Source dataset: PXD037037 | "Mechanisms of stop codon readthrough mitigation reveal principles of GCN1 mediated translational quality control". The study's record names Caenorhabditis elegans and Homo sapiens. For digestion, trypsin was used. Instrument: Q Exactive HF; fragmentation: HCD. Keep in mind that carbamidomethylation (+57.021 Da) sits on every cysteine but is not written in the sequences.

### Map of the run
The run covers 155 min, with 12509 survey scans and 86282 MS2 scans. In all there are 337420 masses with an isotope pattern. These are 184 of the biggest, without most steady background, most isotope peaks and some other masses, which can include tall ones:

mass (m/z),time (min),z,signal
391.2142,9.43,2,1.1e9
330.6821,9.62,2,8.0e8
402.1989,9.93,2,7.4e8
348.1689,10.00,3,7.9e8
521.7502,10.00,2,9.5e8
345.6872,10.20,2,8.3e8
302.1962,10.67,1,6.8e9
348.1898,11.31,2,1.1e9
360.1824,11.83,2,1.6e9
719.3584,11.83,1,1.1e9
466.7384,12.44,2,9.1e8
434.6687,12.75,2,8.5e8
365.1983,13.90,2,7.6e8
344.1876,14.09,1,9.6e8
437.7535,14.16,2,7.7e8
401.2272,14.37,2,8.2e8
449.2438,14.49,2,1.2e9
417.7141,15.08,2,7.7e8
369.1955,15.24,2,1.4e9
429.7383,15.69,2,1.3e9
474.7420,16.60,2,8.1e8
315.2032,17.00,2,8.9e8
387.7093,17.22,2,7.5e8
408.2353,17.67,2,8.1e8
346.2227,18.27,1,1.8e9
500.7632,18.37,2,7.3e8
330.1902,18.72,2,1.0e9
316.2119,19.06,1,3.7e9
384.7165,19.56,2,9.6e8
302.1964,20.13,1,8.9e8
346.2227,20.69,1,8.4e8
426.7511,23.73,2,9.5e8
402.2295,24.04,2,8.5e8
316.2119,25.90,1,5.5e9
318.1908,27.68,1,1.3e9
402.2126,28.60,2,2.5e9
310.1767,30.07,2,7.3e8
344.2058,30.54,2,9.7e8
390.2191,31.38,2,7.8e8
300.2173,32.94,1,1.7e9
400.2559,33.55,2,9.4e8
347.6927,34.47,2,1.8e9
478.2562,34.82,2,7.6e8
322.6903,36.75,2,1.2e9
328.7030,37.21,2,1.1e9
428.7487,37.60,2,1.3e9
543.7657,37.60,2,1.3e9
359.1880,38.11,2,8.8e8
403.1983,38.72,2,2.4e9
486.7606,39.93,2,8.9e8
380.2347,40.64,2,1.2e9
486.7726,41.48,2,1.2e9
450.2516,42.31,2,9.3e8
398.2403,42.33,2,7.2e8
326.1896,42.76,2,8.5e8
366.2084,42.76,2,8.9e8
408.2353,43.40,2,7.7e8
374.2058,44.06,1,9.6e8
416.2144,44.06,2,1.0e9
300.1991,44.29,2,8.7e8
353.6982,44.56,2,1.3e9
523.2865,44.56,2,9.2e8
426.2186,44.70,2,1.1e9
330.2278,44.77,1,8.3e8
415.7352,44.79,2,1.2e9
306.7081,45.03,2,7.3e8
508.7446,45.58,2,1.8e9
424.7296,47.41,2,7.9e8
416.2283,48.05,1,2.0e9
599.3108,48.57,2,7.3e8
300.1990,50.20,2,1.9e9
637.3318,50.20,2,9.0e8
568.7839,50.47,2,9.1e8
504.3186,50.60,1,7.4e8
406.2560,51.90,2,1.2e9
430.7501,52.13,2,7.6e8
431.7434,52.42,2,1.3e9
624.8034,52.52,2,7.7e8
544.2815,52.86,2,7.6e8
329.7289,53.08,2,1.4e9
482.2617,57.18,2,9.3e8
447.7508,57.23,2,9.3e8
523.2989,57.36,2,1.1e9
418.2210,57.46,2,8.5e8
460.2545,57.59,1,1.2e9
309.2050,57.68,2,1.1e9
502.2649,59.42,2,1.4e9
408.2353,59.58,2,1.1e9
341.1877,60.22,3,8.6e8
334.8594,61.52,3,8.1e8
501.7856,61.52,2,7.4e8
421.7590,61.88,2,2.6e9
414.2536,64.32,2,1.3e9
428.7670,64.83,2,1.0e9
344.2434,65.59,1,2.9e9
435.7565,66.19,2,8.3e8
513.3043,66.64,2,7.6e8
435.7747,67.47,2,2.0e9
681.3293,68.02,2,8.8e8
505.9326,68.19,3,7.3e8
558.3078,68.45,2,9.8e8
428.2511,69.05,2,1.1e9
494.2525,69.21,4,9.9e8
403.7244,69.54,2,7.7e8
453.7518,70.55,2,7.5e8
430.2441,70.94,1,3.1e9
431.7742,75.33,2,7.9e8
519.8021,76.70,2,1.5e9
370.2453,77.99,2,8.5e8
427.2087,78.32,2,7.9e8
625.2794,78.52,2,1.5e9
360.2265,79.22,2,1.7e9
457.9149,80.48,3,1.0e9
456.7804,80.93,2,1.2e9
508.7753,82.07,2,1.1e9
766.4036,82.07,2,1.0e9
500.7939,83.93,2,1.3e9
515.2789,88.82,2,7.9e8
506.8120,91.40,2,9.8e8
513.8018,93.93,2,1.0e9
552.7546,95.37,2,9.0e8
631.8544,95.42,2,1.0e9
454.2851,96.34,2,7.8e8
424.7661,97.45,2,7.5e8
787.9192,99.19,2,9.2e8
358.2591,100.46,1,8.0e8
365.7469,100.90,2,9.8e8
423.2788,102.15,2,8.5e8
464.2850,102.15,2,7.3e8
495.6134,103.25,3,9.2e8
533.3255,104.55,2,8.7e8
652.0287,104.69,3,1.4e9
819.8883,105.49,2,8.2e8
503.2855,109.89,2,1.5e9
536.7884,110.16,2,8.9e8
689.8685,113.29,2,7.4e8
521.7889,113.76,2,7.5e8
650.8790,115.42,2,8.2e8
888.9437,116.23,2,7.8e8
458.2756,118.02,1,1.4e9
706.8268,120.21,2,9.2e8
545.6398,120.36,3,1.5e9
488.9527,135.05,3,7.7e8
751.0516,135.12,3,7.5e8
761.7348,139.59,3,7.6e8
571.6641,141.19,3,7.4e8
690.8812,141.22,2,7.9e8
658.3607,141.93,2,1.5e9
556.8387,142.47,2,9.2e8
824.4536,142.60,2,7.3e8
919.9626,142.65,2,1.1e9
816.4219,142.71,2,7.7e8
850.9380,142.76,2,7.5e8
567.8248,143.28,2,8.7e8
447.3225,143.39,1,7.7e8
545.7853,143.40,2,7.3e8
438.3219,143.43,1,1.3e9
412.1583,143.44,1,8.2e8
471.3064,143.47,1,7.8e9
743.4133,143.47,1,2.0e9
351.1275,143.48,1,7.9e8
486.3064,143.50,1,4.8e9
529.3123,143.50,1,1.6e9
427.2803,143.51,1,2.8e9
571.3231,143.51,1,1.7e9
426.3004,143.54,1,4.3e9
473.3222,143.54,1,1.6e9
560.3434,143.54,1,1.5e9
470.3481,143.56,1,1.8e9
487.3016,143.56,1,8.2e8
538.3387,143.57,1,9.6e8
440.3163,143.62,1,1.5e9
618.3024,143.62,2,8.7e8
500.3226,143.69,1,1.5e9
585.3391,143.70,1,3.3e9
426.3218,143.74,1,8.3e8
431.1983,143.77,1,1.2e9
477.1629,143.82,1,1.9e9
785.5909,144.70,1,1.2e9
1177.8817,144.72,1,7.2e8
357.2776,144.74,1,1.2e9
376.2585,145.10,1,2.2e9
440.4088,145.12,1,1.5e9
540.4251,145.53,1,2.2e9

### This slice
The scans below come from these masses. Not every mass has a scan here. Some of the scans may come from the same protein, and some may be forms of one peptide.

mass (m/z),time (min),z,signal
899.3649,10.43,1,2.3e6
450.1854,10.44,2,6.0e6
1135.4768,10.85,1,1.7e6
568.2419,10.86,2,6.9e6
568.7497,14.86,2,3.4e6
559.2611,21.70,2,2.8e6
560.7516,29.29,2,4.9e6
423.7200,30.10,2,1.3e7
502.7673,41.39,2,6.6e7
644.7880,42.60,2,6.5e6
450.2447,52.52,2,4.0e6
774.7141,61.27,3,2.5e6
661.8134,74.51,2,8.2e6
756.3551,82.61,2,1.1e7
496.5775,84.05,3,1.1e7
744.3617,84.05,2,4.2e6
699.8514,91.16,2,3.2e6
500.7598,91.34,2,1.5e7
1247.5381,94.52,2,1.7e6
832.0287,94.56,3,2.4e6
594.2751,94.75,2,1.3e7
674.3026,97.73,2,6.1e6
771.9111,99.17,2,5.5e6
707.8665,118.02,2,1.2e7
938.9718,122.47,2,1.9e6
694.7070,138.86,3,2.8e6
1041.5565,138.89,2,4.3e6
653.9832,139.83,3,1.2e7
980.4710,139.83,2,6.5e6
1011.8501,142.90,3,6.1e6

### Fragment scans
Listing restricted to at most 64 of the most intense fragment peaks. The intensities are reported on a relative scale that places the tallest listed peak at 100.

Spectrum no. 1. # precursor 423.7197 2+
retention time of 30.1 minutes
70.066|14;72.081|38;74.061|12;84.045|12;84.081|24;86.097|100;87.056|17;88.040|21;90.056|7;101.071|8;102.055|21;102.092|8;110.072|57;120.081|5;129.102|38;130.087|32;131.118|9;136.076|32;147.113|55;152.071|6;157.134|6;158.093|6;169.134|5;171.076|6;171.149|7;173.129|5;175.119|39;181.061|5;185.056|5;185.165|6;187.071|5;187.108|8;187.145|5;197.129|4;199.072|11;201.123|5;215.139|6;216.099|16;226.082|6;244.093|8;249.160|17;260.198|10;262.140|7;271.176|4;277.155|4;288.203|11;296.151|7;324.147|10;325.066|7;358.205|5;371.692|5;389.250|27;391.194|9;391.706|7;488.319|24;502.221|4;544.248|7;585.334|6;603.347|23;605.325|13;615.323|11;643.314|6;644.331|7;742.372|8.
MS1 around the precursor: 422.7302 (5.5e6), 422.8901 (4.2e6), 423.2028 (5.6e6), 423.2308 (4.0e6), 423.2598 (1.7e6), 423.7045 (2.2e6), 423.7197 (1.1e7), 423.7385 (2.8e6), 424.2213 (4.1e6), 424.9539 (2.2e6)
Peak annotations:
m/z 72.081: immonium V
m/z 74.061: immonium T
m/z 84.045: immonium E-H2O
m/z 86.097: immonium L/I
m/z 87.056: a1
m/z 88.040: immonium D
m/z 102.055: immonium E
m/z 158.093: y1-NH3
m/z 175.119: y1
m/z 216.099: a2
m/z 226.082: b2-H2O
m/z 244.093: b2
m/z 271.176: y2-NH3
m/z 288.203: y2
m/z 389.250: y3
m/z 488.319: y4
m/z 585.334: y5-H2O
m/z 603.347: y5
Sequence: NEDVTLR
How sure: 98%
From: Probable serine/threonine-protein phosphatase PP2A regulatory subunit (paa-1, Q09543) (or a close relative)

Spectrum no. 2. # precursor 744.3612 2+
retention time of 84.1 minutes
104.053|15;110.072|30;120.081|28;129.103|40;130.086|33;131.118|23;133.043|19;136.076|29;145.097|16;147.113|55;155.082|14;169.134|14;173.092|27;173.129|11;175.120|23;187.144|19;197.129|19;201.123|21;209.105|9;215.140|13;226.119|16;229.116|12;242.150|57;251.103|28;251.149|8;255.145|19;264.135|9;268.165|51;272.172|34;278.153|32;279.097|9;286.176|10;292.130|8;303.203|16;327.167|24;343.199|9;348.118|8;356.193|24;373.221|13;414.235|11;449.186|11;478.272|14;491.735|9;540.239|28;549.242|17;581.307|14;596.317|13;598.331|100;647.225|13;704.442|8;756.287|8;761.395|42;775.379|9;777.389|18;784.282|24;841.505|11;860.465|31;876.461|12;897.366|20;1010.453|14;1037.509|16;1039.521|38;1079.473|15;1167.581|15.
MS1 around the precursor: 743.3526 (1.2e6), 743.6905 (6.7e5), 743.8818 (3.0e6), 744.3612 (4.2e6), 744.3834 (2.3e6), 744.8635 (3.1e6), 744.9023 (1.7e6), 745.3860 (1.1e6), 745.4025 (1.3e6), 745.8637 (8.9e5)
Peak annotations:
m/z 104.053: immonium M
m/z 110.072: immonium H
m/z 129.103: y1-H2O
m/z 130.086: y1-NH3
m/z 133.043: immonium C(cam)
m/z 136.076: immonium Y
m/z 147.113: y1
m/z 251.103: a2
m/z 278.153: y2
m/z 279.097: b2
m/z 449.186: b7++
m/z 478.272: y4
m/z 540.239: b9-H2O++
m/z 549.242: b9++
m/z 596.317: y10-H2O++
m/z 647.225: b5
m/z 704.442: y6
m/z 756.287: a6
m/z 784.282: b6
m/z 841.505: y7
m/z 897.366: b7
m/z 1010.453: b8
m/z 1079.473: b9-H2O
Sequence: DYCAHHLISLMK
How sure: 99%
From: NADH dehydrogenase [ubiquinone] 1 beta subcomplex subunit 7 (ndub-7, P90789)

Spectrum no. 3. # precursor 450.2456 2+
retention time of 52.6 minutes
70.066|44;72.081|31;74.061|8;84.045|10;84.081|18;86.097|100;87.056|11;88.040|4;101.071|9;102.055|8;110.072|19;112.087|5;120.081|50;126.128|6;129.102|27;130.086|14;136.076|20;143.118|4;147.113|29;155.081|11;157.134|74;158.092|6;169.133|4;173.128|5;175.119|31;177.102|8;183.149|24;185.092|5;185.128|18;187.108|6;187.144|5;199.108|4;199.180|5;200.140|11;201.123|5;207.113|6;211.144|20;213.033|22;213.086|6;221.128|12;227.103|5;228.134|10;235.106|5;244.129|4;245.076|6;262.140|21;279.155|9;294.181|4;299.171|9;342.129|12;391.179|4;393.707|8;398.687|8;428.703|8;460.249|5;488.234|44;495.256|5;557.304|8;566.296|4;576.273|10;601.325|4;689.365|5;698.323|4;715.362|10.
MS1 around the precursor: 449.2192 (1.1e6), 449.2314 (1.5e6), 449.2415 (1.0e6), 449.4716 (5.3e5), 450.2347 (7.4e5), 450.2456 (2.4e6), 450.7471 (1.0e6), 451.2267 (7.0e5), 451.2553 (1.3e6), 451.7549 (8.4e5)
Peak annotations:
m/z 70.066: immonium P
m/z 84.045: immonium E-H2O
m/z 84.081: immonium K-NH3
m/z 86.097: immonium L/I
m/z 87.056: immonium N
m/z 88.040: immonium D
m/z 102.055: immonium E
m/z 129.102: y1-H2O
m/z 130.086: y1-NH3
m/z 147.113: y1
m/z 157.134: a2
m/z 183.149: int(LP-CO)
m/z 185.128: b2
m/z 199.108: int(PE-CO)
m/z 200.140: int(LN-CO)
m/z 211.144: int(LP)
m/z 227.103: int(PE)
m/z 228.134: int(LN)
m/z 244.129: y2-H2O
m/z 245.076: int(ED)
m/z 262.140: y2
m/z 299.171: b3
m/z 342.129: int(PED)
m/z 391.179: y3
m/z 488.234: y4
m/z 601.325: y5
m/z 715.362: y6
Sequence: ALNLPEDK
How sure: 99%
From: Probable serine/threonine-protein phosphatase PP2A regulatory subunit (paa-1, Q09543)

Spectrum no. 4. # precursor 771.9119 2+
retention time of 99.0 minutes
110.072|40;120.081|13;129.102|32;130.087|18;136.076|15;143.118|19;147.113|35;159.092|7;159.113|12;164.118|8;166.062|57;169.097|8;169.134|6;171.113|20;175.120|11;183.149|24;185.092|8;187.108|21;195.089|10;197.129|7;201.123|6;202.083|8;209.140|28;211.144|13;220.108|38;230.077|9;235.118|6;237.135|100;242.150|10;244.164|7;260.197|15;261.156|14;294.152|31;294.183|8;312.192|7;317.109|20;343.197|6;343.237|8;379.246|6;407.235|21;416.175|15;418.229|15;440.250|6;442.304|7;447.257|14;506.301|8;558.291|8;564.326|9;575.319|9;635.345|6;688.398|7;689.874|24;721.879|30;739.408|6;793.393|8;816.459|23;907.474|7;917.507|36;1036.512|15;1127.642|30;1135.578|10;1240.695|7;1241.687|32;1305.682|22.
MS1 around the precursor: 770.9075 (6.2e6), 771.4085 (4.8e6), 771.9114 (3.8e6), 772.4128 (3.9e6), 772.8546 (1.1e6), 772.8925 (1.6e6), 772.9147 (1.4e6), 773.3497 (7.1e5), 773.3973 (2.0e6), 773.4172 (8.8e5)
Peak annotations:
m/z 129.102: y1-H2O
m/z 130.087: y1-NH3
m/z 147.113: y1
m/z 159.113: a2
m/z 169.097: b2-H2O
m/z 187.108: b2
m/z 242.150: int(GAI)
m/z 261.156: y2
m/z 294.183: int(PIT-H2O)
m/z 312.192: int(PIT)
m/z 317.109: int(SND)
m/z 343.197: y3-NH3
m/z 416.175: b4
m/z 440.250: int(PITGA)
m/z 447.257: y4
m/z 558.291: y5-NH3
m/z 564.326: y11++
m/z 575.319: y5
m/z 688.398: y6
m/z 816.459: y8
m/z 917.507: y9
m/z 1127.642: y11
Sequence: VSNDPITGAIQSVNK
How sure: 99%
From: Alpha-mannosidase (aman-3, O01574)

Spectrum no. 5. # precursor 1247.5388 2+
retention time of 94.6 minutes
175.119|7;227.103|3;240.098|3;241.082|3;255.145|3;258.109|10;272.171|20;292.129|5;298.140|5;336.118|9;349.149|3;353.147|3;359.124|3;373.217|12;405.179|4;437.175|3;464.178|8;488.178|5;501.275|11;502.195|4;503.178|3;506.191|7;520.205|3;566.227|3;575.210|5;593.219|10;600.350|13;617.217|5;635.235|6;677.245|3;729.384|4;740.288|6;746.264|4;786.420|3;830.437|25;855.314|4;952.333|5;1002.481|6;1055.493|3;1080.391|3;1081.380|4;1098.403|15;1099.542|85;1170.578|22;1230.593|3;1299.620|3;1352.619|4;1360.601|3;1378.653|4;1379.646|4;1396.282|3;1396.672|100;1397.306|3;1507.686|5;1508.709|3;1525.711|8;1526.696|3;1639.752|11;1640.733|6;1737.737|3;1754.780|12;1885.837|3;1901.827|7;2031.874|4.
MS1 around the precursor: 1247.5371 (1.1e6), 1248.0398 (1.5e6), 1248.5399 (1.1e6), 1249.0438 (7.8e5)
Peak annotations:
m/z 175.119: y1
m/z 227.103: int(EP)
m/z 240.098: int(QE-H2O)
m/z 255.145: y2-NH3
m/z 258.109: int(QE)
m/z 272.171: y2
m/z 292.129: int(YQ)
m/z 298.140: int(PEA)
m/z 336.118: b3
m/z 349.149: int(GYQ)
m/z 373.217: y3
m/z 405.179: int(QEF)
m/z 464.178: b4
m/z 501.275: y4
m/z 506.191: int(EFDN)
m/z 520.205: int(QEFD)
m/z 575.210: b5-H2O
m/z 593.219: b5
m/z 600.350: y5
m/z 729.384: y6
m/z 740.288: b6
m/z 830.437: y7
m/z 855.314: b7
m/z 952.333: b8-NH3
m/z 1002.481: y9
m/z 1080.391: b9-H2O
m/z 1081.380: b9-NH3
m/z 1098.403: b9
m/z 1099.542: y10
m/z 1170.578: y11
m/z 1299.620: y12
m/z 1378.653: y13-H2O
m/z 1379.646: y13-NH3
m/z 1396.672: y13
m/z 1507.686: y14-H2O
m/z 1525.711: y14
m/z 1639.752: y15
m/z 1737.737: y16-NH3
m/z 1754.780: y16
m/z 1901.827: y17
Sequence: DGYQEFDNEPEAPGDTEVQTPR
How sure: 99%
From: Amino acid transporter transmembrane domain-containing protein (slc-36.1, O45936)

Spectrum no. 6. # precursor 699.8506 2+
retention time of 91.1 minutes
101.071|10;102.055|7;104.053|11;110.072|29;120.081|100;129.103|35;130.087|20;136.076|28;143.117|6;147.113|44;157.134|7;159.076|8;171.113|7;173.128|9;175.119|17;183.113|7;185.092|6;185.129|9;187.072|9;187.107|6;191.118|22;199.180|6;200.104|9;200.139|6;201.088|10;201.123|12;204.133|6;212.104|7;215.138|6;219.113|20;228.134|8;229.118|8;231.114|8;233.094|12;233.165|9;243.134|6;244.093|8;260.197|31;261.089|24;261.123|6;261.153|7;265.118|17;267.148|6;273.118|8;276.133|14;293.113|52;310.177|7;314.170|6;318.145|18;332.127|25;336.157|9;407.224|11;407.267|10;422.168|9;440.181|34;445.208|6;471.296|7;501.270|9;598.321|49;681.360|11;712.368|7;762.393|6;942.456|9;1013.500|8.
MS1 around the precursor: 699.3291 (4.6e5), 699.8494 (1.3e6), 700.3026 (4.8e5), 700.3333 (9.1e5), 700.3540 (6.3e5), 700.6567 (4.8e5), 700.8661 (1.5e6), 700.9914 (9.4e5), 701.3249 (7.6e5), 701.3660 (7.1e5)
Peak annotations:
m/z 102.055: immonium E
m/z 104.053: immonium M
m/z 129.103: y1-H2O
m/z 130.087: y1-NH3
m/z 147.113: y1
m/z 187.107: y2-NH3
m/z 204.133: y2
m/z 233.094: a2
m/z 261.089: b2
m/z 314.170: int(EAL)
m/z 332.127: b3
m/z 445.208: b4
m/z 501.270: y5
m/z 598.321: y6
m/z 712.368: y7
Sequence: MEALELNPPAEGK
How sure: 99%
From: Serine/threonine-protein phosphatase 2A regulatory subunit pptr-1 (pptr-1, O18178)

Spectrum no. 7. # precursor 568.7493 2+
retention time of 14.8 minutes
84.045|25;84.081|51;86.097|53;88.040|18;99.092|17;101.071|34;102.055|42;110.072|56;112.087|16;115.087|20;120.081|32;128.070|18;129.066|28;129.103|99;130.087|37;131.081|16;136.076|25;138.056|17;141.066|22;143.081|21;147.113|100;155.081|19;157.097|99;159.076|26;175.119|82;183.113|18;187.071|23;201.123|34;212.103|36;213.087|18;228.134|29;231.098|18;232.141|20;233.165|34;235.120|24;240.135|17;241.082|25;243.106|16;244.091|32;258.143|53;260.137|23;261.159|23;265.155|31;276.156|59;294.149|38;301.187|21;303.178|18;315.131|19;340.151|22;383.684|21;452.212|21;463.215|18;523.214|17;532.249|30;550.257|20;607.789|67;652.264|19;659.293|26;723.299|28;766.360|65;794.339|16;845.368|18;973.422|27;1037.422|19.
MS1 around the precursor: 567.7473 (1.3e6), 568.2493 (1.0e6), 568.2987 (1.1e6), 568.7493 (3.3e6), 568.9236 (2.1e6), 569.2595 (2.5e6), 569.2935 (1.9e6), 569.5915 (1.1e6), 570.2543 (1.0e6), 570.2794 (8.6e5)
Peak annotations:
m/z 84.045: immonium E-H2O
m/z 84.081: immonium K-NH3
m/z 88.040: immonium D
m/z 102.055: immonium E
m/z 129.103: a2
m/z 130.087: y1-NH3
m/z 147.113: y1
m/z 157.097: b2
m/z 228.134: b3
m/z 244.091: int(GAD)
m/z 294.149: y2
m/z 315.131: int(AEN)
m/z 523.214: y4
m/z 652.264: y5
m/z 723.299: y6
m/z 794.339: y7
m/z 845.368: y8-CH4SO
m/z 973.422: y10-CH4SO
m/z 1037.422: y10
Sequence: VGADAAENDM(ox)K
How sure: 99%
From: Laminin-like protein lam-2 (lam-2, Q18823)

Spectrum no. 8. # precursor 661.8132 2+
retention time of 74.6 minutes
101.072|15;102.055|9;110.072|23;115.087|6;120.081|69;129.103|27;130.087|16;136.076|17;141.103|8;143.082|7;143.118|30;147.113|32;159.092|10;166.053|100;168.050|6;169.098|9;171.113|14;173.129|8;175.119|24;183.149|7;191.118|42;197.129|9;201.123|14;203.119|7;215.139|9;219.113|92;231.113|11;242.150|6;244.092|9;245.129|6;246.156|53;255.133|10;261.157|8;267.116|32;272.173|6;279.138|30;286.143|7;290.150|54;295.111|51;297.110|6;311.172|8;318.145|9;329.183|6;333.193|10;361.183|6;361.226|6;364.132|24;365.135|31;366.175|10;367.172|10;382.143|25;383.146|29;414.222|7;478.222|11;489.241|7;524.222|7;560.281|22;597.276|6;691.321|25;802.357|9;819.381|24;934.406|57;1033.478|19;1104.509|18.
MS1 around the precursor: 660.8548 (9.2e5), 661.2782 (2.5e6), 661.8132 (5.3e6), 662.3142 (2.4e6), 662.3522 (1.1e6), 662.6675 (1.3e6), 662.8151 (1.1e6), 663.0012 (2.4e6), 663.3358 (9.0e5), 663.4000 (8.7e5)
Peak annotations:
m/z 101.072: immonium Q
m/z 115.087: int(AA-CO)
m/z 120.081: immonium F
m/z 143.082: int(AA)
m/z 143.118: int(AV-CO)
m/z 171.113: int(AV)
m/z 175.119: y1
m/z 191.118: a2
m/z 219.113: b2
m/z 242.150: int(AAV)
m/z 244.092: int(DQ)
m/z 246.156: y2
m/z 290.150: b3
m/z 361.183: y3
m/z 489.241: y4
m/z 560.281: y5
m/z 691.321: y6
m/z 802.357: y7-NH3
m/z 819.381: y7
m/z 934.406: y8
m/z 1033.478: y9
m/z 1104.509: y10
Sequence: FAAVDQMAQDAR
How sure: 99%
From: Uncharacterized protein (CELE_F18C5.10, Q8MQ73)

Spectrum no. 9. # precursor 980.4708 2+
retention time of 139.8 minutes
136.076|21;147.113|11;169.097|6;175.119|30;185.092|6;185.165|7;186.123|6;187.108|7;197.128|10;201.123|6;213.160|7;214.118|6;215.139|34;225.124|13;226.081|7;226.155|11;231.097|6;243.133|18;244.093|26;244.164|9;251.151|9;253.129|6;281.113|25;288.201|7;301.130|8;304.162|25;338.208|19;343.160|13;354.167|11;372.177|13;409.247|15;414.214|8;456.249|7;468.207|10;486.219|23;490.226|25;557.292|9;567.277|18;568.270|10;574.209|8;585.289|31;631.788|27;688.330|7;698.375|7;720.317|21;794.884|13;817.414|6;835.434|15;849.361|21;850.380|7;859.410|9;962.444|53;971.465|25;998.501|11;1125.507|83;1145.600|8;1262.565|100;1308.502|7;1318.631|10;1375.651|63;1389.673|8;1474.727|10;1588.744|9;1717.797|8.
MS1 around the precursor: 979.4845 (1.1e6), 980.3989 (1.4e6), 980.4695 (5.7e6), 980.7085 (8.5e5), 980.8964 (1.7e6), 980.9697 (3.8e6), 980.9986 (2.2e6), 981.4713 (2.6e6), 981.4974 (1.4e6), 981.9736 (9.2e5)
Peak annotations:
m/z 136.076: immonium Y
m/z 175.119: y1
m/z 185.165: int(VL-CO)
m/z 186.123: int(NV-CO)
m/z 213.160: int(VL)
m/z 214.118: int(NV)
m/z 215.139: a2
m/z 225.124: b2-H2O
m/z 226.081: int(EN-H2O)
m/z 231.097: int(ET)
m/z 243.133: b2
m/z 244.093: int(EN)
m/z 251.151: int(LH)
m/z 301.130: int(HY)
m/z 304.162: y2
m/z 343.160: int(ENV)
m/z 354.167: b3-H2O
m/z 372.177: b3
m/z 414.214: int(LHY)
m/z 456.249: int(IENV)
m/z 468.207: b4-H2O
m/z 486.219: b4
m/z 490.226: y4
m/z 557.292: a5
m/z 567.277: b5-H2O
m/z 585.289: b5
m/z 631.788: y10++
m/z 688.330: y11++
m/z 698.375: b6
m/z 720.317: y6
m/z 794.884: y13++
m/z 817.414: b7-H2O
m/z 835.434: b7
m/z 849.361: y7
m/z 859.410: y14++
m/z 962.444: y8
m/z 971.465: p-H2O++
m/z 998.501: b8
m/z 1125.507: y9
m/z 1262.565: y10
m/z 1375.651: y11
m/z 1474.727: y12
m/z 1717.797: y14
Sequence: EIENVLHYLETEGEER
How sure: 99%
From: Laminin-like protein lam-2 (lam-2, Q18823)

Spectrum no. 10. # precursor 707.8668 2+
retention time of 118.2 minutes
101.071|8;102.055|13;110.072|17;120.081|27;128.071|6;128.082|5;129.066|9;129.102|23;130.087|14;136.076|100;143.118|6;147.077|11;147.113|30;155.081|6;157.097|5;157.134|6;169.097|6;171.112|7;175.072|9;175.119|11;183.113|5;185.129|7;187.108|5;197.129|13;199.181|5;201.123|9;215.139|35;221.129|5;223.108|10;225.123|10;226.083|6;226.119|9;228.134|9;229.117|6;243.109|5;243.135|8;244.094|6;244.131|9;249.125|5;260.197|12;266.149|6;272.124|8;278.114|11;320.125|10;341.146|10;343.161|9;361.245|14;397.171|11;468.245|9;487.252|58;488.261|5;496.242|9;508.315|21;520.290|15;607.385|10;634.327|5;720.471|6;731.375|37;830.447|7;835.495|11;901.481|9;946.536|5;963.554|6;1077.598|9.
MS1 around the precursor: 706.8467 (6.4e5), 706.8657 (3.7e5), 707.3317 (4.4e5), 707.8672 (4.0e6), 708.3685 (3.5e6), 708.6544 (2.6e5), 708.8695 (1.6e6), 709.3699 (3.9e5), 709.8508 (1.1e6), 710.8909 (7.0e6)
Peak annotations:
m/z 101.071: immonium Q
m/z 120.081: immonium F
m/z 129.102: y1-H2O
m/z 130.087: y1-NH3
m/z 136.076: immonium Y
m/z 147.077: a2
m/z 147.113: y1
m/z 175.072: b2
m/z 260.197: y2
m/z 320.125: b3-H2O
m/z 361.245: y3
m/z 508.315: y4
m/z 607.385: y5
m/z 720.471: y6
m/z 835.495: y7
m/z 946.536: y8-NH3
m/z 963.554: y8
m/z 1077.598: y9
Sequence: SSYNQDLVFTLK
How sure: 99%
From: Laminin-like protein lam-2 (lam-2, Q18823)

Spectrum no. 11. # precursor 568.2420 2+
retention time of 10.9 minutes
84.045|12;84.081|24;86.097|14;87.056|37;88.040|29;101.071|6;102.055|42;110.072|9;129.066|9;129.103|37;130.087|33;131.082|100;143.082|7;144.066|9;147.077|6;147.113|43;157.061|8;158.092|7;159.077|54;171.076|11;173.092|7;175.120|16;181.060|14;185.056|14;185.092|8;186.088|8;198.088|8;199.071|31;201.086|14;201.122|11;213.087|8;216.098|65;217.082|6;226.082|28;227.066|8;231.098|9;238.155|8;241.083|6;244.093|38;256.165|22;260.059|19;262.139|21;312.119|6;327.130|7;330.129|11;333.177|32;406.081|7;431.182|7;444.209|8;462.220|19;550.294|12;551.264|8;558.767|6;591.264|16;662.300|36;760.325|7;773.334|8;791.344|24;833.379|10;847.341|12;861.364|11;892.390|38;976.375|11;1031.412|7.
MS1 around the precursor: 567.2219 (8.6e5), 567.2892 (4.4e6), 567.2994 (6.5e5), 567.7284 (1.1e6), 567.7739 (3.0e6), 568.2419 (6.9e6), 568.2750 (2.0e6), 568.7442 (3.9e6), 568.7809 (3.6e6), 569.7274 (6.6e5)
Peak annotations:
m/z 84.045: immonium E-H2O
m/z 84.081: immonium K-NH3
m/z 87.056: a1
m/z 88.040: immonium D
m/z 102.055: immonium E
m/z 129.103: y1-H2O
m/z 130.087: y1-NH3
m/z 147.113: y1
m/z 216.098: a2
m/z 226.082: b2-H2O
m/z 227.066: b2-NH3
m/z 244.093: b2
m/z 262.139: y2
m/z 312.119: int(EAE-H2O)
m/z 327.130: b3-H2O
m/z 330.129: int(EAE)
m/z 333.177: y3
m/z 444.209: y4-H2O
m/z 462.220: y4
m/z 591.264: y5
m/z 662.300: y6
m/z 773.334: y7-H2O
m/z 791.344: y7
m/z 892.390: y8
Sequence: NETEAEEADK
How sure: 99%
From: Uncharacterized protein T28D9.1 (T28D9.1, Q10020)

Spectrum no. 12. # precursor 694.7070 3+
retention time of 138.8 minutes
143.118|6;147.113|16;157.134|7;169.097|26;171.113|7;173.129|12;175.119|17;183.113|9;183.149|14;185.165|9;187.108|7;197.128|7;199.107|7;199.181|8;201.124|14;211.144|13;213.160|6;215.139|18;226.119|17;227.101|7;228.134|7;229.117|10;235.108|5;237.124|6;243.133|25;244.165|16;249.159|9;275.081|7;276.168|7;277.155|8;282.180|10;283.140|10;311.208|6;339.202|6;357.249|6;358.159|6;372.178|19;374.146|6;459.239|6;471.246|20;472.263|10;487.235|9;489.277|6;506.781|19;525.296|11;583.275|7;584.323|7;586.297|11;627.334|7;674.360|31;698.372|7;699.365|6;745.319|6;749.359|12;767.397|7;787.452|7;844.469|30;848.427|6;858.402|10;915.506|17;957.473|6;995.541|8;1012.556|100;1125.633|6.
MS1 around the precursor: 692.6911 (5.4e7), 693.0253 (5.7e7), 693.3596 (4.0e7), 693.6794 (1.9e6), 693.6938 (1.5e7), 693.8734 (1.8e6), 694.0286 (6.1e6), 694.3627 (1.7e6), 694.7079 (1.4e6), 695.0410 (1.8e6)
Peak annotations:
m/z 143.118: int(IG-CO)
m/z 169.097: int(PA)
m/z 171.113: int(IG)
m/z 173.129: int(VT-CO)
m/z 175.119: y1
m/z 183.113: int(VT-H2O)
m/z 183.149: int(LP-CO)
m/z 185.165: int(VI-CO)
m/z 201.124: int(VT)
m/z 211.144: int(LP)
m/z 213.160: int(VI)
m/z 215.139: a2
m/z 226.119: int(PAG)
m/z 228.134: int(IGG)
m/z 229.117: int(EV)
m/z 243.133: b2
m/z 275.081: int(GGC)
m/z 276.168: y2
m/z 282.180: int(LPA)
m/z 339.202: int(LPAG)
m/z 358.159: int(EEV)
m/z 372.178: b3
m/z 471.246: b4
m/z 489.277: y4
m/z 506.781: y10++
m/z 584.323: b5
m/z 674.360: y6
m/z 698.372: b7
m/z 787.452: y7
m/z 844.469: y8
m/z 858.402: b8
m/z 915.506: y9
m/z 957.473: b9
m/z 995.541: y10-NH3
m/z 1012.556: y10
m/z 1125.633: y11
Sequence: IEEVIGGCVLPAGLGQNVTR
How sure: 99%
From: Acetyl-CoA C-acetyltransferase (CELE_T02G5.7, Q22101)

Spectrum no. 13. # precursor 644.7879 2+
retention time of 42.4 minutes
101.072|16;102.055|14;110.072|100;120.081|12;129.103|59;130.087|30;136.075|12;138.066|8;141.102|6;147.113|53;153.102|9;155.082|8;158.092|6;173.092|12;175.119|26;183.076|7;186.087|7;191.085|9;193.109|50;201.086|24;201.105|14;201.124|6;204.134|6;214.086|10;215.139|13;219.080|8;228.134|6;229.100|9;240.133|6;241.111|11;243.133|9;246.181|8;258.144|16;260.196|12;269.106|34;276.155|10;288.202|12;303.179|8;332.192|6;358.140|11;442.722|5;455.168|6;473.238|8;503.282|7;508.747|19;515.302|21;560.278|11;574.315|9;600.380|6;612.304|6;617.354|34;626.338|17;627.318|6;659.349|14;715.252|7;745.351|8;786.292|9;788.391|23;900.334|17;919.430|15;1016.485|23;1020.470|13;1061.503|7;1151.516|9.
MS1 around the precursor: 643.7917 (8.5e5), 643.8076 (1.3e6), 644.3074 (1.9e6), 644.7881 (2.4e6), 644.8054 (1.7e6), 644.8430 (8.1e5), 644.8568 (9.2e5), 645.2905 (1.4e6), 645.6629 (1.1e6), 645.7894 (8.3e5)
Peak annotations:
m/z 102.055: immonium E
m/z 110.072: immonium H
m/z 129.103: y1-H2O
m/z 130.087: y1-NH3
m/z 147.113: y1
m/z 241.111: a2
m/z 258.144: y2-H2O
m/z 269.106: b2
m/z 276.155: y2
m/z 455.168: b4
m/z 503.282: y4
m/z 574.315: y5
m/z 715.252: b6
m/z 786.292: b7
m/z 900.334: b8
m/z 1020.470: y9
m/z 1151.516: y10
Sequence: HMGEMEANLEK
How sure: 99%
From: V-type proton ATPase 116 kDa subunit a 3 (vha-6, G5EGP4)

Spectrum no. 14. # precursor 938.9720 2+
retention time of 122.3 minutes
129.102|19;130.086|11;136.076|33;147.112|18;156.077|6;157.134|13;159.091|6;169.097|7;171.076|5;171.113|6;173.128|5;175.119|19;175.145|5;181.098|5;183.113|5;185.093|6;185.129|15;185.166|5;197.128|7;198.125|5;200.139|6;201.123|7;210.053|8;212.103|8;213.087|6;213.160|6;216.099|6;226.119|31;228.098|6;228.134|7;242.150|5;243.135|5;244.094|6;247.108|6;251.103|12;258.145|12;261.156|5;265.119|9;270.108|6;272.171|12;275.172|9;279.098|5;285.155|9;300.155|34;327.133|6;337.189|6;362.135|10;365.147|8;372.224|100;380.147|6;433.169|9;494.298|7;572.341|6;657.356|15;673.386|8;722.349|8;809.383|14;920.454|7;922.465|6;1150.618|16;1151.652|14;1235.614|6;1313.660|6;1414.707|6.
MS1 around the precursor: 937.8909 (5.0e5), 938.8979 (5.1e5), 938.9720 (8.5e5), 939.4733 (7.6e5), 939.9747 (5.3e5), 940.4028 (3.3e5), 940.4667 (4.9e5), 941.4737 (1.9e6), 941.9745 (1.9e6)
Peak annotations:
m/z 129.102: y1-H2O
m/z 130.086: y1-NH3
m/z 136.076: immonium Y
m/z 147.112: y1
m/z 157.134: a2
m/z 173.128: int(SI-CO)
m/z 183.113: int(SI-H2O)
m/z 185.129: b2
m/z 198.125: int(PQ-CO)
m/z 201.123: int(SI)
m/z 226.119: int(PQ)
m/z 247.108: int(YT-H2O)
m/z 251.103: int(YS)
m/z 258.145: y2-NH3
m/z 265.119: int(YT)
m/z 275.172: y2
m/z 279.098: int(DY)
m/z 300.155: b3
m/z 362.135: int(DYT-H2O)
m/z 365.147: int(YSN)
m/z 372.224: y3
m/z 380.147: int(DYT)
m/z 572.341: y5
m/z 673.386: y6
m/z 1150.618: y10
m/z 1313.660: y11
m/z 1414.707: y12
Sequence: LADYTYSNYLTSIPQK
How sure: 99%
From: CUB-like domain-containing protein (CELE_ZK896.5, Q9XUA8)

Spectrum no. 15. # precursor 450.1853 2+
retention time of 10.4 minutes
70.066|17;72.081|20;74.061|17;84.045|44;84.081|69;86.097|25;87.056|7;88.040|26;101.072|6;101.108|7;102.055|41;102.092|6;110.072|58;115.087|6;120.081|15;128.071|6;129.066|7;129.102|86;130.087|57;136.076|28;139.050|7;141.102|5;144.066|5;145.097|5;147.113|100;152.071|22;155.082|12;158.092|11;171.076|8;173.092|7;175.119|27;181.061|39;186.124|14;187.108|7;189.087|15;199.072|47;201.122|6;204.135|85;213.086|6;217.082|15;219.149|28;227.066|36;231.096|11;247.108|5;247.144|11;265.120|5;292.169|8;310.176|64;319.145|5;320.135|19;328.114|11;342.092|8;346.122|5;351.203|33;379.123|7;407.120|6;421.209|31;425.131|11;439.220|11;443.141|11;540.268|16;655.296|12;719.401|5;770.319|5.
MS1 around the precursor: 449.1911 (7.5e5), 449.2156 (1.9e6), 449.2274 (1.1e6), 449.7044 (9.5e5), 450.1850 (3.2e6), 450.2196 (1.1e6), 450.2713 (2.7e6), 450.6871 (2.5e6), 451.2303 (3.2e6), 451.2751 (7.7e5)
Peak annotations:
m/z 74.061: immonium T
m/z 84.045: immonium E-H2O
m/z 84.081: immonium K-NH3
m/z 88.040: immonium D
m/z 101.108: immonium K
m/z 102.055: a1
m/z 129.102: y1-H2O
m/z 130.087: y1-NH3
m/z 136.076: immonium Y
m/z 147.113: y1
m/z 217.082: a2
m/z 227.066: b2-H2O
m/z 310.176: y2
m/z 319.145: y5-H2O++
m/z 328.114: int(DTE-H2O)
m/z 342.092: b3-H2O
m/z 346.122: int(DTE)
m/z 421.209: y3-H2O
m/z 439.220: y3
m/z 443.141: b4-H2O
m/z 540.268: y4
m/z 655.296: y5
m/z 770.319: y6
Sequence: EDDTEYK
How sure: 99%
From: cAMP-dependent protein kinase regulatory subunit (kin-2, P30625)

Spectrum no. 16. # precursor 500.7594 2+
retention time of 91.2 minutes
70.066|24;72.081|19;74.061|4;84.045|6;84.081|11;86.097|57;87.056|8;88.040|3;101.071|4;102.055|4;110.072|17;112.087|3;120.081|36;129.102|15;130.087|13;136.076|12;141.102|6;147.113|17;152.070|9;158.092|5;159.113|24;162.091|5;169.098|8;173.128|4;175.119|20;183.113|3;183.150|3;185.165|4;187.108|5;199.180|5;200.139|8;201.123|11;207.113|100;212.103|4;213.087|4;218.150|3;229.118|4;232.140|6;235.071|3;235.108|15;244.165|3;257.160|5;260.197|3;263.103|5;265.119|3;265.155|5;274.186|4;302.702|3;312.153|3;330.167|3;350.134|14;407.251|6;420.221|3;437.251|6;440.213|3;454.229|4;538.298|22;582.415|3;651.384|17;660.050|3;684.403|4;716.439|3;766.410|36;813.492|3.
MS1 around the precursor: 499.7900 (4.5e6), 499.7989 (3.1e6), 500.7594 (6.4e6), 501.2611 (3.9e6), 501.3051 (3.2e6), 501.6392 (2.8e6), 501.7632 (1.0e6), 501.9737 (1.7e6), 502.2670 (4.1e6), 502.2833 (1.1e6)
Peak annotations:
m/z 72.081: immonium V
m/z 74.061: immonium T
m/z 86.097: immonium L/I
m/z 88.040: immonium D
m/z 112.087: immonium R-NH3
m/z 120.081: immonium F
m/z 136.076: immonium Y
m/z 158.092: y1-NH3
m/z 175.119: y1
m/z 201.123: int(DI-CO)
m/z 207.113: a2
m/z 229.118: int(DI)
m/z 235.108: b2
m/z 257.160: y2-NH3
m/z 263.103: int(FD)
m/z 265.119: int(TY)
m/z 274.186: y2
m/z 312.153: int(DIT-H2O)
m/z 330.167: int(DIT)
m/z 350.134: b3
m/z 420.221: y3-NH3
m/z 437.251: y3
m/z 538.298: y4
m/z 651.384: y5
m/z 766.410: y6
Sequence: SFDITYVR
How sure: 99%
From: Laminin-like protein lam-2 (lam-2, Q18823)

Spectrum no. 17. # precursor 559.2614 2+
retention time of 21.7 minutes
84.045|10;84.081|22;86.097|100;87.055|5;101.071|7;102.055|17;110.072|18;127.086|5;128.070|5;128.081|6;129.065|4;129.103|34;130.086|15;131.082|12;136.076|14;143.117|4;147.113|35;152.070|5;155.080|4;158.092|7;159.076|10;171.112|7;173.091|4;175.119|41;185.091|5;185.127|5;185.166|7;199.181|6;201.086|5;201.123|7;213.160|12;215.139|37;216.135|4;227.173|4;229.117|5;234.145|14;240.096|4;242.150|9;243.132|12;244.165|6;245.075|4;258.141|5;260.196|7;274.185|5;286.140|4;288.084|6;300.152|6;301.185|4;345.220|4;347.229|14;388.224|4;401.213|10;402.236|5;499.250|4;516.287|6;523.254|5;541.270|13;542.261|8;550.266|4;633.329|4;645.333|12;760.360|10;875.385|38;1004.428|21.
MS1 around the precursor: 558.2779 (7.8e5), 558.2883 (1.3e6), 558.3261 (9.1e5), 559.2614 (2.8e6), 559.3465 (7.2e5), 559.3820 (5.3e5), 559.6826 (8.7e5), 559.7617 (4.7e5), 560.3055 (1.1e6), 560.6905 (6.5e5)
Peak annotations:
m/z 84.045: immonium E-H2O
m/z 86.097: immonium L/I
m/z 87.055: immonium N
m/z 101.071: immonium Q
m/z 102.055: immonium E
m/z 158.092: y1-NH3
m/z 175.119: y1
m/z 215.139: a2
m/z 243.132: b2
m/z 274.185: y2
m/z 388.224: y3
m/z 516.287: y4
m/z 645.333: y5
m/z 760.360: y6
m/z 875.385: y7
m/z 1004.428: y8
Sequence: IEDDEQNVR
How sure: 99%
From: DRIM domain-containing protein (utp-20, Q19545)

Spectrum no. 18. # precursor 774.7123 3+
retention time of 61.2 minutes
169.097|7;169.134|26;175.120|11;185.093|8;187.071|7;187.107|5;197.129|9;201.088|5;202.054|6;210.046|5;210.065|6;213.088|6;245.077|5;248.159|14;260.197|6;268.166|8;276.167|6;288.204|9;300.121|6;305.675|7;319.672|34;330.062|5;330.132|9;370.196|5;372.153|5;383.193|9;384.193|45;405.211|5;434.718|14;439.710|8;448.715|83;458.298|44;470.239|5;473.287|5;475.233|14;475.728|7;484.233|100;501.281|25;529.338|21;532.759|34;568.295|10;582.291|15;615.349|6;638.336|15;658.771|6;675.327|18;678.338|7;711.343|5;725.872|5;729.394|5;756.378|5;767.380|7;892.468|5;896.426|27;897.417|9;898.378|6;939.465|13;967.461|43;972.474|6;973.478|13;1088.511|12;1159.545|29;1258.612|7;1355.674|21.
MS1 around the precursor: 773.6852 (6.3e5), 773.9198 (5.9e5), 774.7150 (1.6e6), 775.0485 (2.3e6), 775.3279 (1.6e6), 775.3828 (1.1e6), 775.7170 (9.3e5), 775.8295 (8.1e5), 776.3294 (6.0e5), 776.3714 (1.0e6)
Peak annotations:
m/z 169.097: int(AP)
m/z 169.134: int(PV-CO)
m/z 187.071: int(AD)
m/z 187.107: int(VS)
m/z 197.129: int(PV)
m/z 201.088: int(EA)
m/z 245.077: int(ED)
m/z 248.159: y2
m/z 268.166: int(APV)
m/z 319.672: b6++
m/z 330.132: int(EEA)
m/z 383.193: int(PVAD)
m/z 384.193: b7++
m/z 439.710: b8-H2O++
m/z 448.715: b8++
m/z 458.298: y4
m/z 475.233: b9-H2O++
m/z 484.233: b9++
m/z 501.281: b5
m/z 529.338: y5
m/z 532.759: b10++
m/z 582.291: b11++
m/z 638.336: b6
m/z 675.327: b13++
m/z 678.338: y13++
m/z 756.378: y7-NH3
m/z 767.380: b7
m/z 896.426: b8
m/z 939.465: a9
m/z 967.461: b9
m/z 973.478: y9
m/z 1088.511: y10
m/z 1159.545: y11
m/z 1258.612: y12
m/z 1355.674: y13
Sequence: RVSSAHEEAPVADAEEDAPLTK
How sure: 99%
From: Uncharacterized protein T28D9.1 (T28D9.1, Q10020)

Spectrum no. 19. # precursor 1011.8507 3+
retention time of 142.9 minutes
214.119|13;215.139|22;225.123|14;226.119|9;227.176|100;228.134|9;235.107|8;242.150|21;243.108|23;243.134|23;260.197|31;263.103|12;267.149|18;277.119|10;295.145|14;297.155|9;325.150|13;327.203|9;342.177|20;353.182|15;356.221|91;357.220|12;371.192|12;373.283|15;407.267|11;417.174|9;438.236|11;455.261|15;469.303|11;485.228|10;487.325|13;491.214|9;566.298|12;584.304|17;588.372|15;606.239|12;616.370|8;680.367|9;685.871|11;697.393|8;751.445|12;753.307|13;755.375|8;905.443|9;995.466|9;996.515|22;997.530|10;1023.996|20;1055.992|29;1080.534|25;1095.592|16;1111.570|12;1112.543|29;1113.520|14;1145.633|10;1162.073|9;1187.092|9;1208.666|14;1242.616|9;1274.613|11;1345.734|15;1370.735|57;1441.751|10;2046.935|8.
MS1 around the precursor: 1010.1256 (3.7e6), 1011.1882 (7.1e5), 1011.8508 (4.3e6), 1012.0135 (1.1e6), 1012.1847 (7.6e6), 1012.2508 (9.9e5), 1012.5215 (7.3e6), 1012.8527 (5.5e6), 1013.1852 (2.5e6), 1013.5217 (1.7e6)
Peak annotations:
m/z 214.119: int(NV)
m/z 215.139: int(IE-CO)
m/z 225.123: int(IE-H2O)
m/z 227.176: b2
m/z 228.134: int(NL)
m/z 242.150: int(IQ)
m/z 243.108: int(QN)
m/z 243.134: int(IE)
m/z 260.197: y2
m/z 327.203: int(NVL)
m/z 342.177: int(QNV)
m/z 353.182: int(EIQ-H2O)
m/z 356.221: b3
m/z 371.192: int(EIQ)
m/z 373.283: y3
m/z 455.261: int(IQNV)
m/z 469.303: b4
m/z 487.325: y4
m/z 588.372: y5
m/z 751.445: y6
m/z 905.443: y15++
m/z 996.515: y8
m/z 1023.996: y18-CH4SO++
m/z 1055.992: y18++
m/z 1080.534: y19-CH4SO++
m/z 1095.592: y9
m/z 1112.543: y19++
m/z 1162.073: y20++
m/z 1208.666: y10
m/z 1274.613: y22-NH3++
m/z 1345.734: y11
Sequence: LIEIQNVLGEDM(ox)DTTHLVNMYTNLLK
How sure: 99%
From: Probable serine/threonine-protein phosphatase PP2A regulatory subunit (paa-1, Q09543)

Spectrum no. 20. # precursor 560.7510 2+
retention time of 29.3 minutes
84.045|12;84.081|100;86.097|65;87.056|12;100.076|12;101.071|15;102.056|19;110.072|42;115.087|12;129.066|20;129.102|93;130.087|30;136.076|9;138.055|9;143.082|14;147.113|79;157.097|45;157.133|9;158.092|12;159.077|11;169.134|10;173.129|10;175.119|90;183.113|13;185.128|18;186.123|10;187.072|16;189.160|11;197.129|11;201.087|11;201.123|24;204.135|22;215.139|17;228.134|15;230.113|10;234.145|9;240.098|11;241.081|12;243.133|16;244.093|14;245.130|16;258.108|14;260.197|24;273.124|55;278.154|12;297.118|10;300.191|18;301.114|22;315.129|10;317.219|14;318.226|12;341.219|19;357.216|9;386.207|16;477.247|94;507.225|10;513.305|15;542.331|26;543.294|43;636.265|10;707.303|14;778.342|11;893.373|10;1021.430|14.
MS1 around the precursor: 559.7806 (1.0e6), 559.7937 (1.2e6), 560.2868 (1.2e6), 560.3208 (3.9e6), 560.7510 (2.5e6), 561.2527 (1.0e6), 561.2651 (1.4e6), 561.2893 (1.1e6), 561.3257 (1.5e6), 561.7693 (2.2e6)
Compared with scan 7, this peptide measures about 16.00 Da lighter. Recurring here: scan 7's b2, b3 and y1. Moved by the same mass: that scan's y2 to 278.154, y4 to 507.225, y5 to 636.265, y6 to 707.303, y7 to 778.342.
Peak annotations:
m/z 84.045: immonium E-H2O
m/z 84.081: immonium K-NH3
m/z 87.056: immonium N
m/z 102.056: immonium E
m/z 129.102: a2
m/z 130.087: y1-NH3
m/z 147.113: y1
m/z 157.097: b2
m/z 228.134: b3
m/z 244.093: int(GAD)
m/z 258.108: int(ADA)
m/z 278.154: y2
m/z 297.118: int(AEN-H2O)
m/z 315.129: int(AEN)
m/z 507.225: y4
m/z 636.265: y5
m/z 707.303: y6
m/z 778.342: y7
m/z 893.373: y8
m/z 1021.430: y10
Sequence: VGADAAENDMK
How sure: 99%
From: Laminin-like protein lam-2 (lam-2, Q18823)

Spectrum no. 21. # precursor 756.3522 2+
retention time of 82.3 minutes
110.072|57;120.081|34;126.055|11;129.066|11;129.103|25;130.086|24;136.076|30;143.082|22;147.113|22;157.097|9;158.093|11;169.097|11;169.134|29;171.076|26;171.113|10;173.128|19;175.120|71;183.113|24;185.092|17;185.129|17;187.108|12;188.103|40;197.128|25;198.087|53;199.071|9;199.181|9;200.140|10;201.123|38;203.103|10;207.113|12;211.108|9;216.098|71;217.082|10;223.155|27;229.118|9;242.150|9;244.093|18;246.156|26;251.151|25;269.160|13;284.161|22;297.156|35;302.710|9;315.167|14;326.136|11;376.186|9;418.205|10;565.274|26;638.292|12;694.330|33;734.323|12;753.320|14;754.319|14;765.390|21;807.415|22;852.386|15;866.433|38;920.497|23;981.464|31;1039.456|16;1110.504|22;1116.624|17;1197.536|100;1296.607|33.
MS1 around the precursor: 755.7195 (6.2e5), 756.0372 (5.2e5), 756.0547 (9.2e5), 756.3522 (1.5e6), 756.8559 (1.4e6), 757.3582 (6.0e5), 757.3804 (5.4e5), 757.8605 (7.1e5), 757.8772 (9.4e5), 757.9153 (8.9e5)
Peak annotations:
m/z 120.081: immonium F
m/z 158.093: y1-NH3
m/z 169.097: int(VS-H2O)
m/z 173.128: int(TV-CO)
m/z 175.120: y1
m/z 183.113: int(TV-H2O)
m/z 187.108: int(VS)
m/z 188.103: a2
m/z 198.087: b2-H2O
m/z 199.071: b2-NH3
m/z 201.123: int(TV)
m/z 216.098: b2
m/z 217.082: int(SE)
m/z 244.093: int(QD)
m/z 297.156: b3-H2O
m/z 315.167: b3
m/z 418.205: y3
m/z 565.274: y4
m/z 765.390: y6
m/z 866.433: y7
m/z 981.464: y8
m/z 1110.504: y9
m/z 1197.536: y10
m/z 1296.607: y11
Sequence: NTVSEDTSLFQDR
How sure: 99%
From: Amino acid transporter transmembrane domain-containing protein (slc-36.1, O45936)

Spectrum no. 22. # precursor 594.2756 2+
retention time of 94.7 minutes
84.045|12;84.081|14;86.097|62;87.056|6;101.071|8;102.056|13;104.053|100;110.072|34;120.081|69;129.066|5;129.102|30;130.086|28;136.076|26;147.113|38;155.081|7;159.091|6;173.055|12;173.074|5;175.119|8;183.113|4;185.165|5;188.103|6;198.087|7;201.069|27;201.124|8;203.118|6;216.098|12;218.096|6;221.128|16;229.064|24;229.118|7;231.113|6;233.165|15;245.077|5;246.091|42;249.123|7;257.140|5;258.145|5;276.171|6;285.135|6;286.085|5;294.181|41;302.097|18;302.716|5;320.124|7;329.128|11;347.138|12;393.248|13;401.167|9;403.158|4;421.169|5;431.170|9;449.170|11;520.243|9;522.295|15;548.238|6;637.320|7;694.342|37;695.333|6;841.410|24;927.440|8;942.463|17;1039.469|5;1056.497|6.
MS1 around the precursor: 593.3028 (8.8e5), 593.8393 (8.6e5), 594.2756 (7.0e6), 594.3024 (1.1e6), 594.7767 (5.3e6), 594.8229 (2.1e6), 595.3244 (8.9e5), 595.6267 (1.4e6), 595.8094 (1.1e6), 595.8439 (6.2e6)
Peak annotations:
m/z 84.045: immonium E-H2O
m/z 84.081: immonium K-NH3
m/z 87.056: immonium N
m/z 102.056: immonium E
m/z 104.053: immonium M
m/z 120.081: immonium F
m/z 129.102: y1-H2O
m/z 130.086: y1-NH3
m/z 147.113: y1
m/z 173.055: int(GD)
m/z 188.103: int(NT-CO)
m/z 198.087: int(NT-H2O)
m/z 201.124: int(EV-CO)
m/z 216.098: int(NT)
m/z 218.096: a2
m/z 221.128: int(TF-CO)
m/z 229.064: b2-NH3
m/z 229.118: int(EV)
m/z 231.113: int(TF-H2O)
m/z 245.077: int(DE)
m/z 246.091: b2
m/z 249.123: int(TF)
m/z 276.171: y2-H2O
m/z 294.181: y2
m/z 302.097: int(GDE)
m/z 320.124: int(FGD)
m/z 329.128: b3-H2O
m/z 347.138: b3
m/z 393.248: y3
m/z 401.167: int(GDEV)
m/z 421.169: int(TFGD)
m/z 449.170: int(FGDE)
m/z 520.243: y9-NH3++
m/z 522.295: y4
m/z 637.320: y5
m/z 694.342: y6
m/z 841.410: y7
m/z 942.463: y8
m/z 1039.469: y9-NH3
m/z 1056.497: y9
Sequence: MNTFGDEVFK
How sure: 99%
From: Laminin-like protein lam-2 (lam-2, Q18823)

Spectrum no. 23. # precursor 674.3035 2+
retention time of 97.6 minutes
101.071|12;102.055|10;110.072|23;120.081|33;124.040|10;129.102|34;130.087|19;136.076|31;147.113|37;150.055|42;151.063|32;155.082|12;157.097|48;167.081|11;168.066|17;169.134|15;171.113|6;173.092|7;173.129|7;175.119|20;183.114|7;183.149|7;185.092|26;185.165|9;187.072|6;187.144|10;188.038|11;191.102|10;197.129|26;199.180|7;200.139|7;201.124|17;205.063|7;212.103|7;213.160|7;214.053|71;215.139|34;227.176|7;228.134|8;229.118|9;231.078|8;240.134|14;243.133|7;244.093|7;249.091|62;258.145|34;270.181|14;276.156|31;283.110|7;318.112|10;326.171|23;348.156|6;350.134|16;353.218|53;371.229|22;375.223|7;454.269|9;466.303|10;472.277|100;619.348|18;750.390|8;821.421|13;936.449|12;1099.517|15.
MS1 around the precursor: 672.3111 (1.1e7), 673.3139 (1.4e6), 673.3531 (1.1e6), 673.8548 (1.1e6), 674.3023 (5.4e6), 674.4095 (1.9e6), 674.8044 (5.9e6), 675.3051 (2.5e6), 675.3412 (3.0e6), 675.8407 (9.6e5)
Peak annotations:
m/z 102.055: immonium E
m/z 120.081: immonium F
m/z 129.102: y1-H2O
m/z 130.087: y1-NH3
m/z 136.076: immonium Y
m/z 147.113: y1
m/z 185.092: b2-CH4SO
m/z 231.078: b2-H2O
m/z 249.091: b2
m/z 258.145: y2-H2O
m/z 276.156: y2
m/z 318.112: int(DAM)
m/z 326.171: int(PVE)
m/z 348.156: b3-CH4SO
m/z 350.134: int(YDA)
m/z 375.223: y3
m/z 454.269: y4-H2O
m/z 472.277: y4
m/z 619.348: y5
m/z 750.390: y6
m/z 821.421: y7
m/z 936.449: y8
m/z 1099.517: y9
Sequence: TM(ox)YDAMFPVEK
How sure: 99%
From: cAMP-dependent protein kinase regulatory subunit (kin-2, P30625)

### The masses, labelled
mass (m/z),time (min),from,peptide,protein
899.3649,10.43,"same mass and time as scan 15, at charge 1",EDDTEYK,kin-2
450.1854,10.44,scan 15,EDDTEYK,kin-2
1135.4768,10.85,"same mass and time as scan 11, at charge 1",NETEAEEADK,T28D9.1
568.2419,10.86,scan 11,NETEAEEADK,T28D9.1
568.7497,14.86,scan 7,VGADAAENDM(ox)K,lam-2
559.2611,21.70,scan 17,IEDDEQNVR,utp-20
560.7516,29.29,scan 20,VGADAAENDMK,lam-2
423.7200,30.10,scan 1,NEDVTLR,paa-1 (or a close relative)
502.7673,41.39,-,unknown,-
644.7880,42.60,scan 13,HMGEMEANLEK,vha-6
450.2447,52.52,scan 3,ALNLPEDK,paa-1
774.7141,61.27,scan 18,RVSSAHEEAPVADAEEDAPLTK,T28D9.1
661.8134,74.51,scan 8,FAAVDQMAQDAR,Uncharacterized protein (Q8MQ73)
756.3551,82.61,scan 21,NTVSEDTSLFQDR,slc-36.1
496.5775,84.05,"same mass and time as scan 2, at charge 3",DYCAHHLISLMK,ndub-7
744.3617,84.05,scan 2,DYCAHHLISLMK,ndub-7
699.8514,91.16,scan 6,MEALELNPPAEGK,pptr-1
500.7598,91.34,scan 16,SFDITYVR,lam-2
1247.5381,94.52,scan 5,DGYQEFDNEPEAPGDTEVQTPR,slc-36.1
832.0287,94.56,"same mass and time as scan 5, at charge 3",DGYQEFDNEPEAPGDTEVQTPR,slc-36.1
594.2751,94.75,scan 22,MNTFGDEVFK,lam-2
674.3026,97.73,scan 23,TM(ox)YDAMFPVEK,kin-2
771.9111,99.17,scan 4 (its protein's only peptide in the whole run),VSNDPITGAIQSVNK,aman-3 (rests on one peptide)
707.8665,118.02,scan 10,SSYNQDLVFTLK,lam-2
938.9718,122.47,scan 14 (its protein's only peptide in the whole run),LADYTYSNYLTSIPQK,CUB-like domain-containing protein (Q9XUA8) (rests on one peptide)
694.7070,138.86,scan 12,IEEVIGGCVLPAGLGQNVTR,Acetyl-CoA C-acetyltransferase (Q22101)
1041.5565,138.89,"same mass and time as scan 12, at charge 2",IEEVIGGCVLPAGLGQNVTR,Acetyl-CoA C-acetyltransferase (Q22101)
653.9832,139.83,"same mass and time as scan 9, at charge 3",EIENVLHYLETEGEER,lam-2
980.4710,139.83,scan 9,EIENVLHYLETEGEER,lam-2
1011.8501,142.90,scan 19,LIEIQNVLGEDM(ox)DTTHLVNMYTNLLK,paa-1

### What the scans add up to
- Scans 1, 3 and 19: 3 peptides of Probable serine/threonine-protein phosphatase PP2A regulatory subunit (paa-1, Q09543). These scans cover residues 24-30, 269-294 and 312-319 of its 590 residues. 1 of the peptides could also come from a close relative.
- Scans 5 and 21: 2 peptides of Amino acid transporter transmembrane domain-containing protein (slc-36.1, O45936). These scans cover residues 7-28 and 30-42 of its 455 residues.
- Scans 7, 9, 10, 16, 20 and 22: 5 peptides of Laminin-like protein lam-2 (lam-2, Q18823). These scans cover residues 144-151, 257-266, 578-589, 1140-1150 and 1162-1177 of its 1633 residues.
- Scans 11 and 18: 2 peptides of Uncharacterized protein T28D9.1 (T28D9.1, Q10020). These scans cover residues 58-67 and 86-107 of its 129 residues.
- Scans 15 and 23: 2 peptides of cAMP-dependent protein kinase regulatory subunit (kin-2, P30625). These scans cover residues 93-99 and 133-143 of its 366 residues.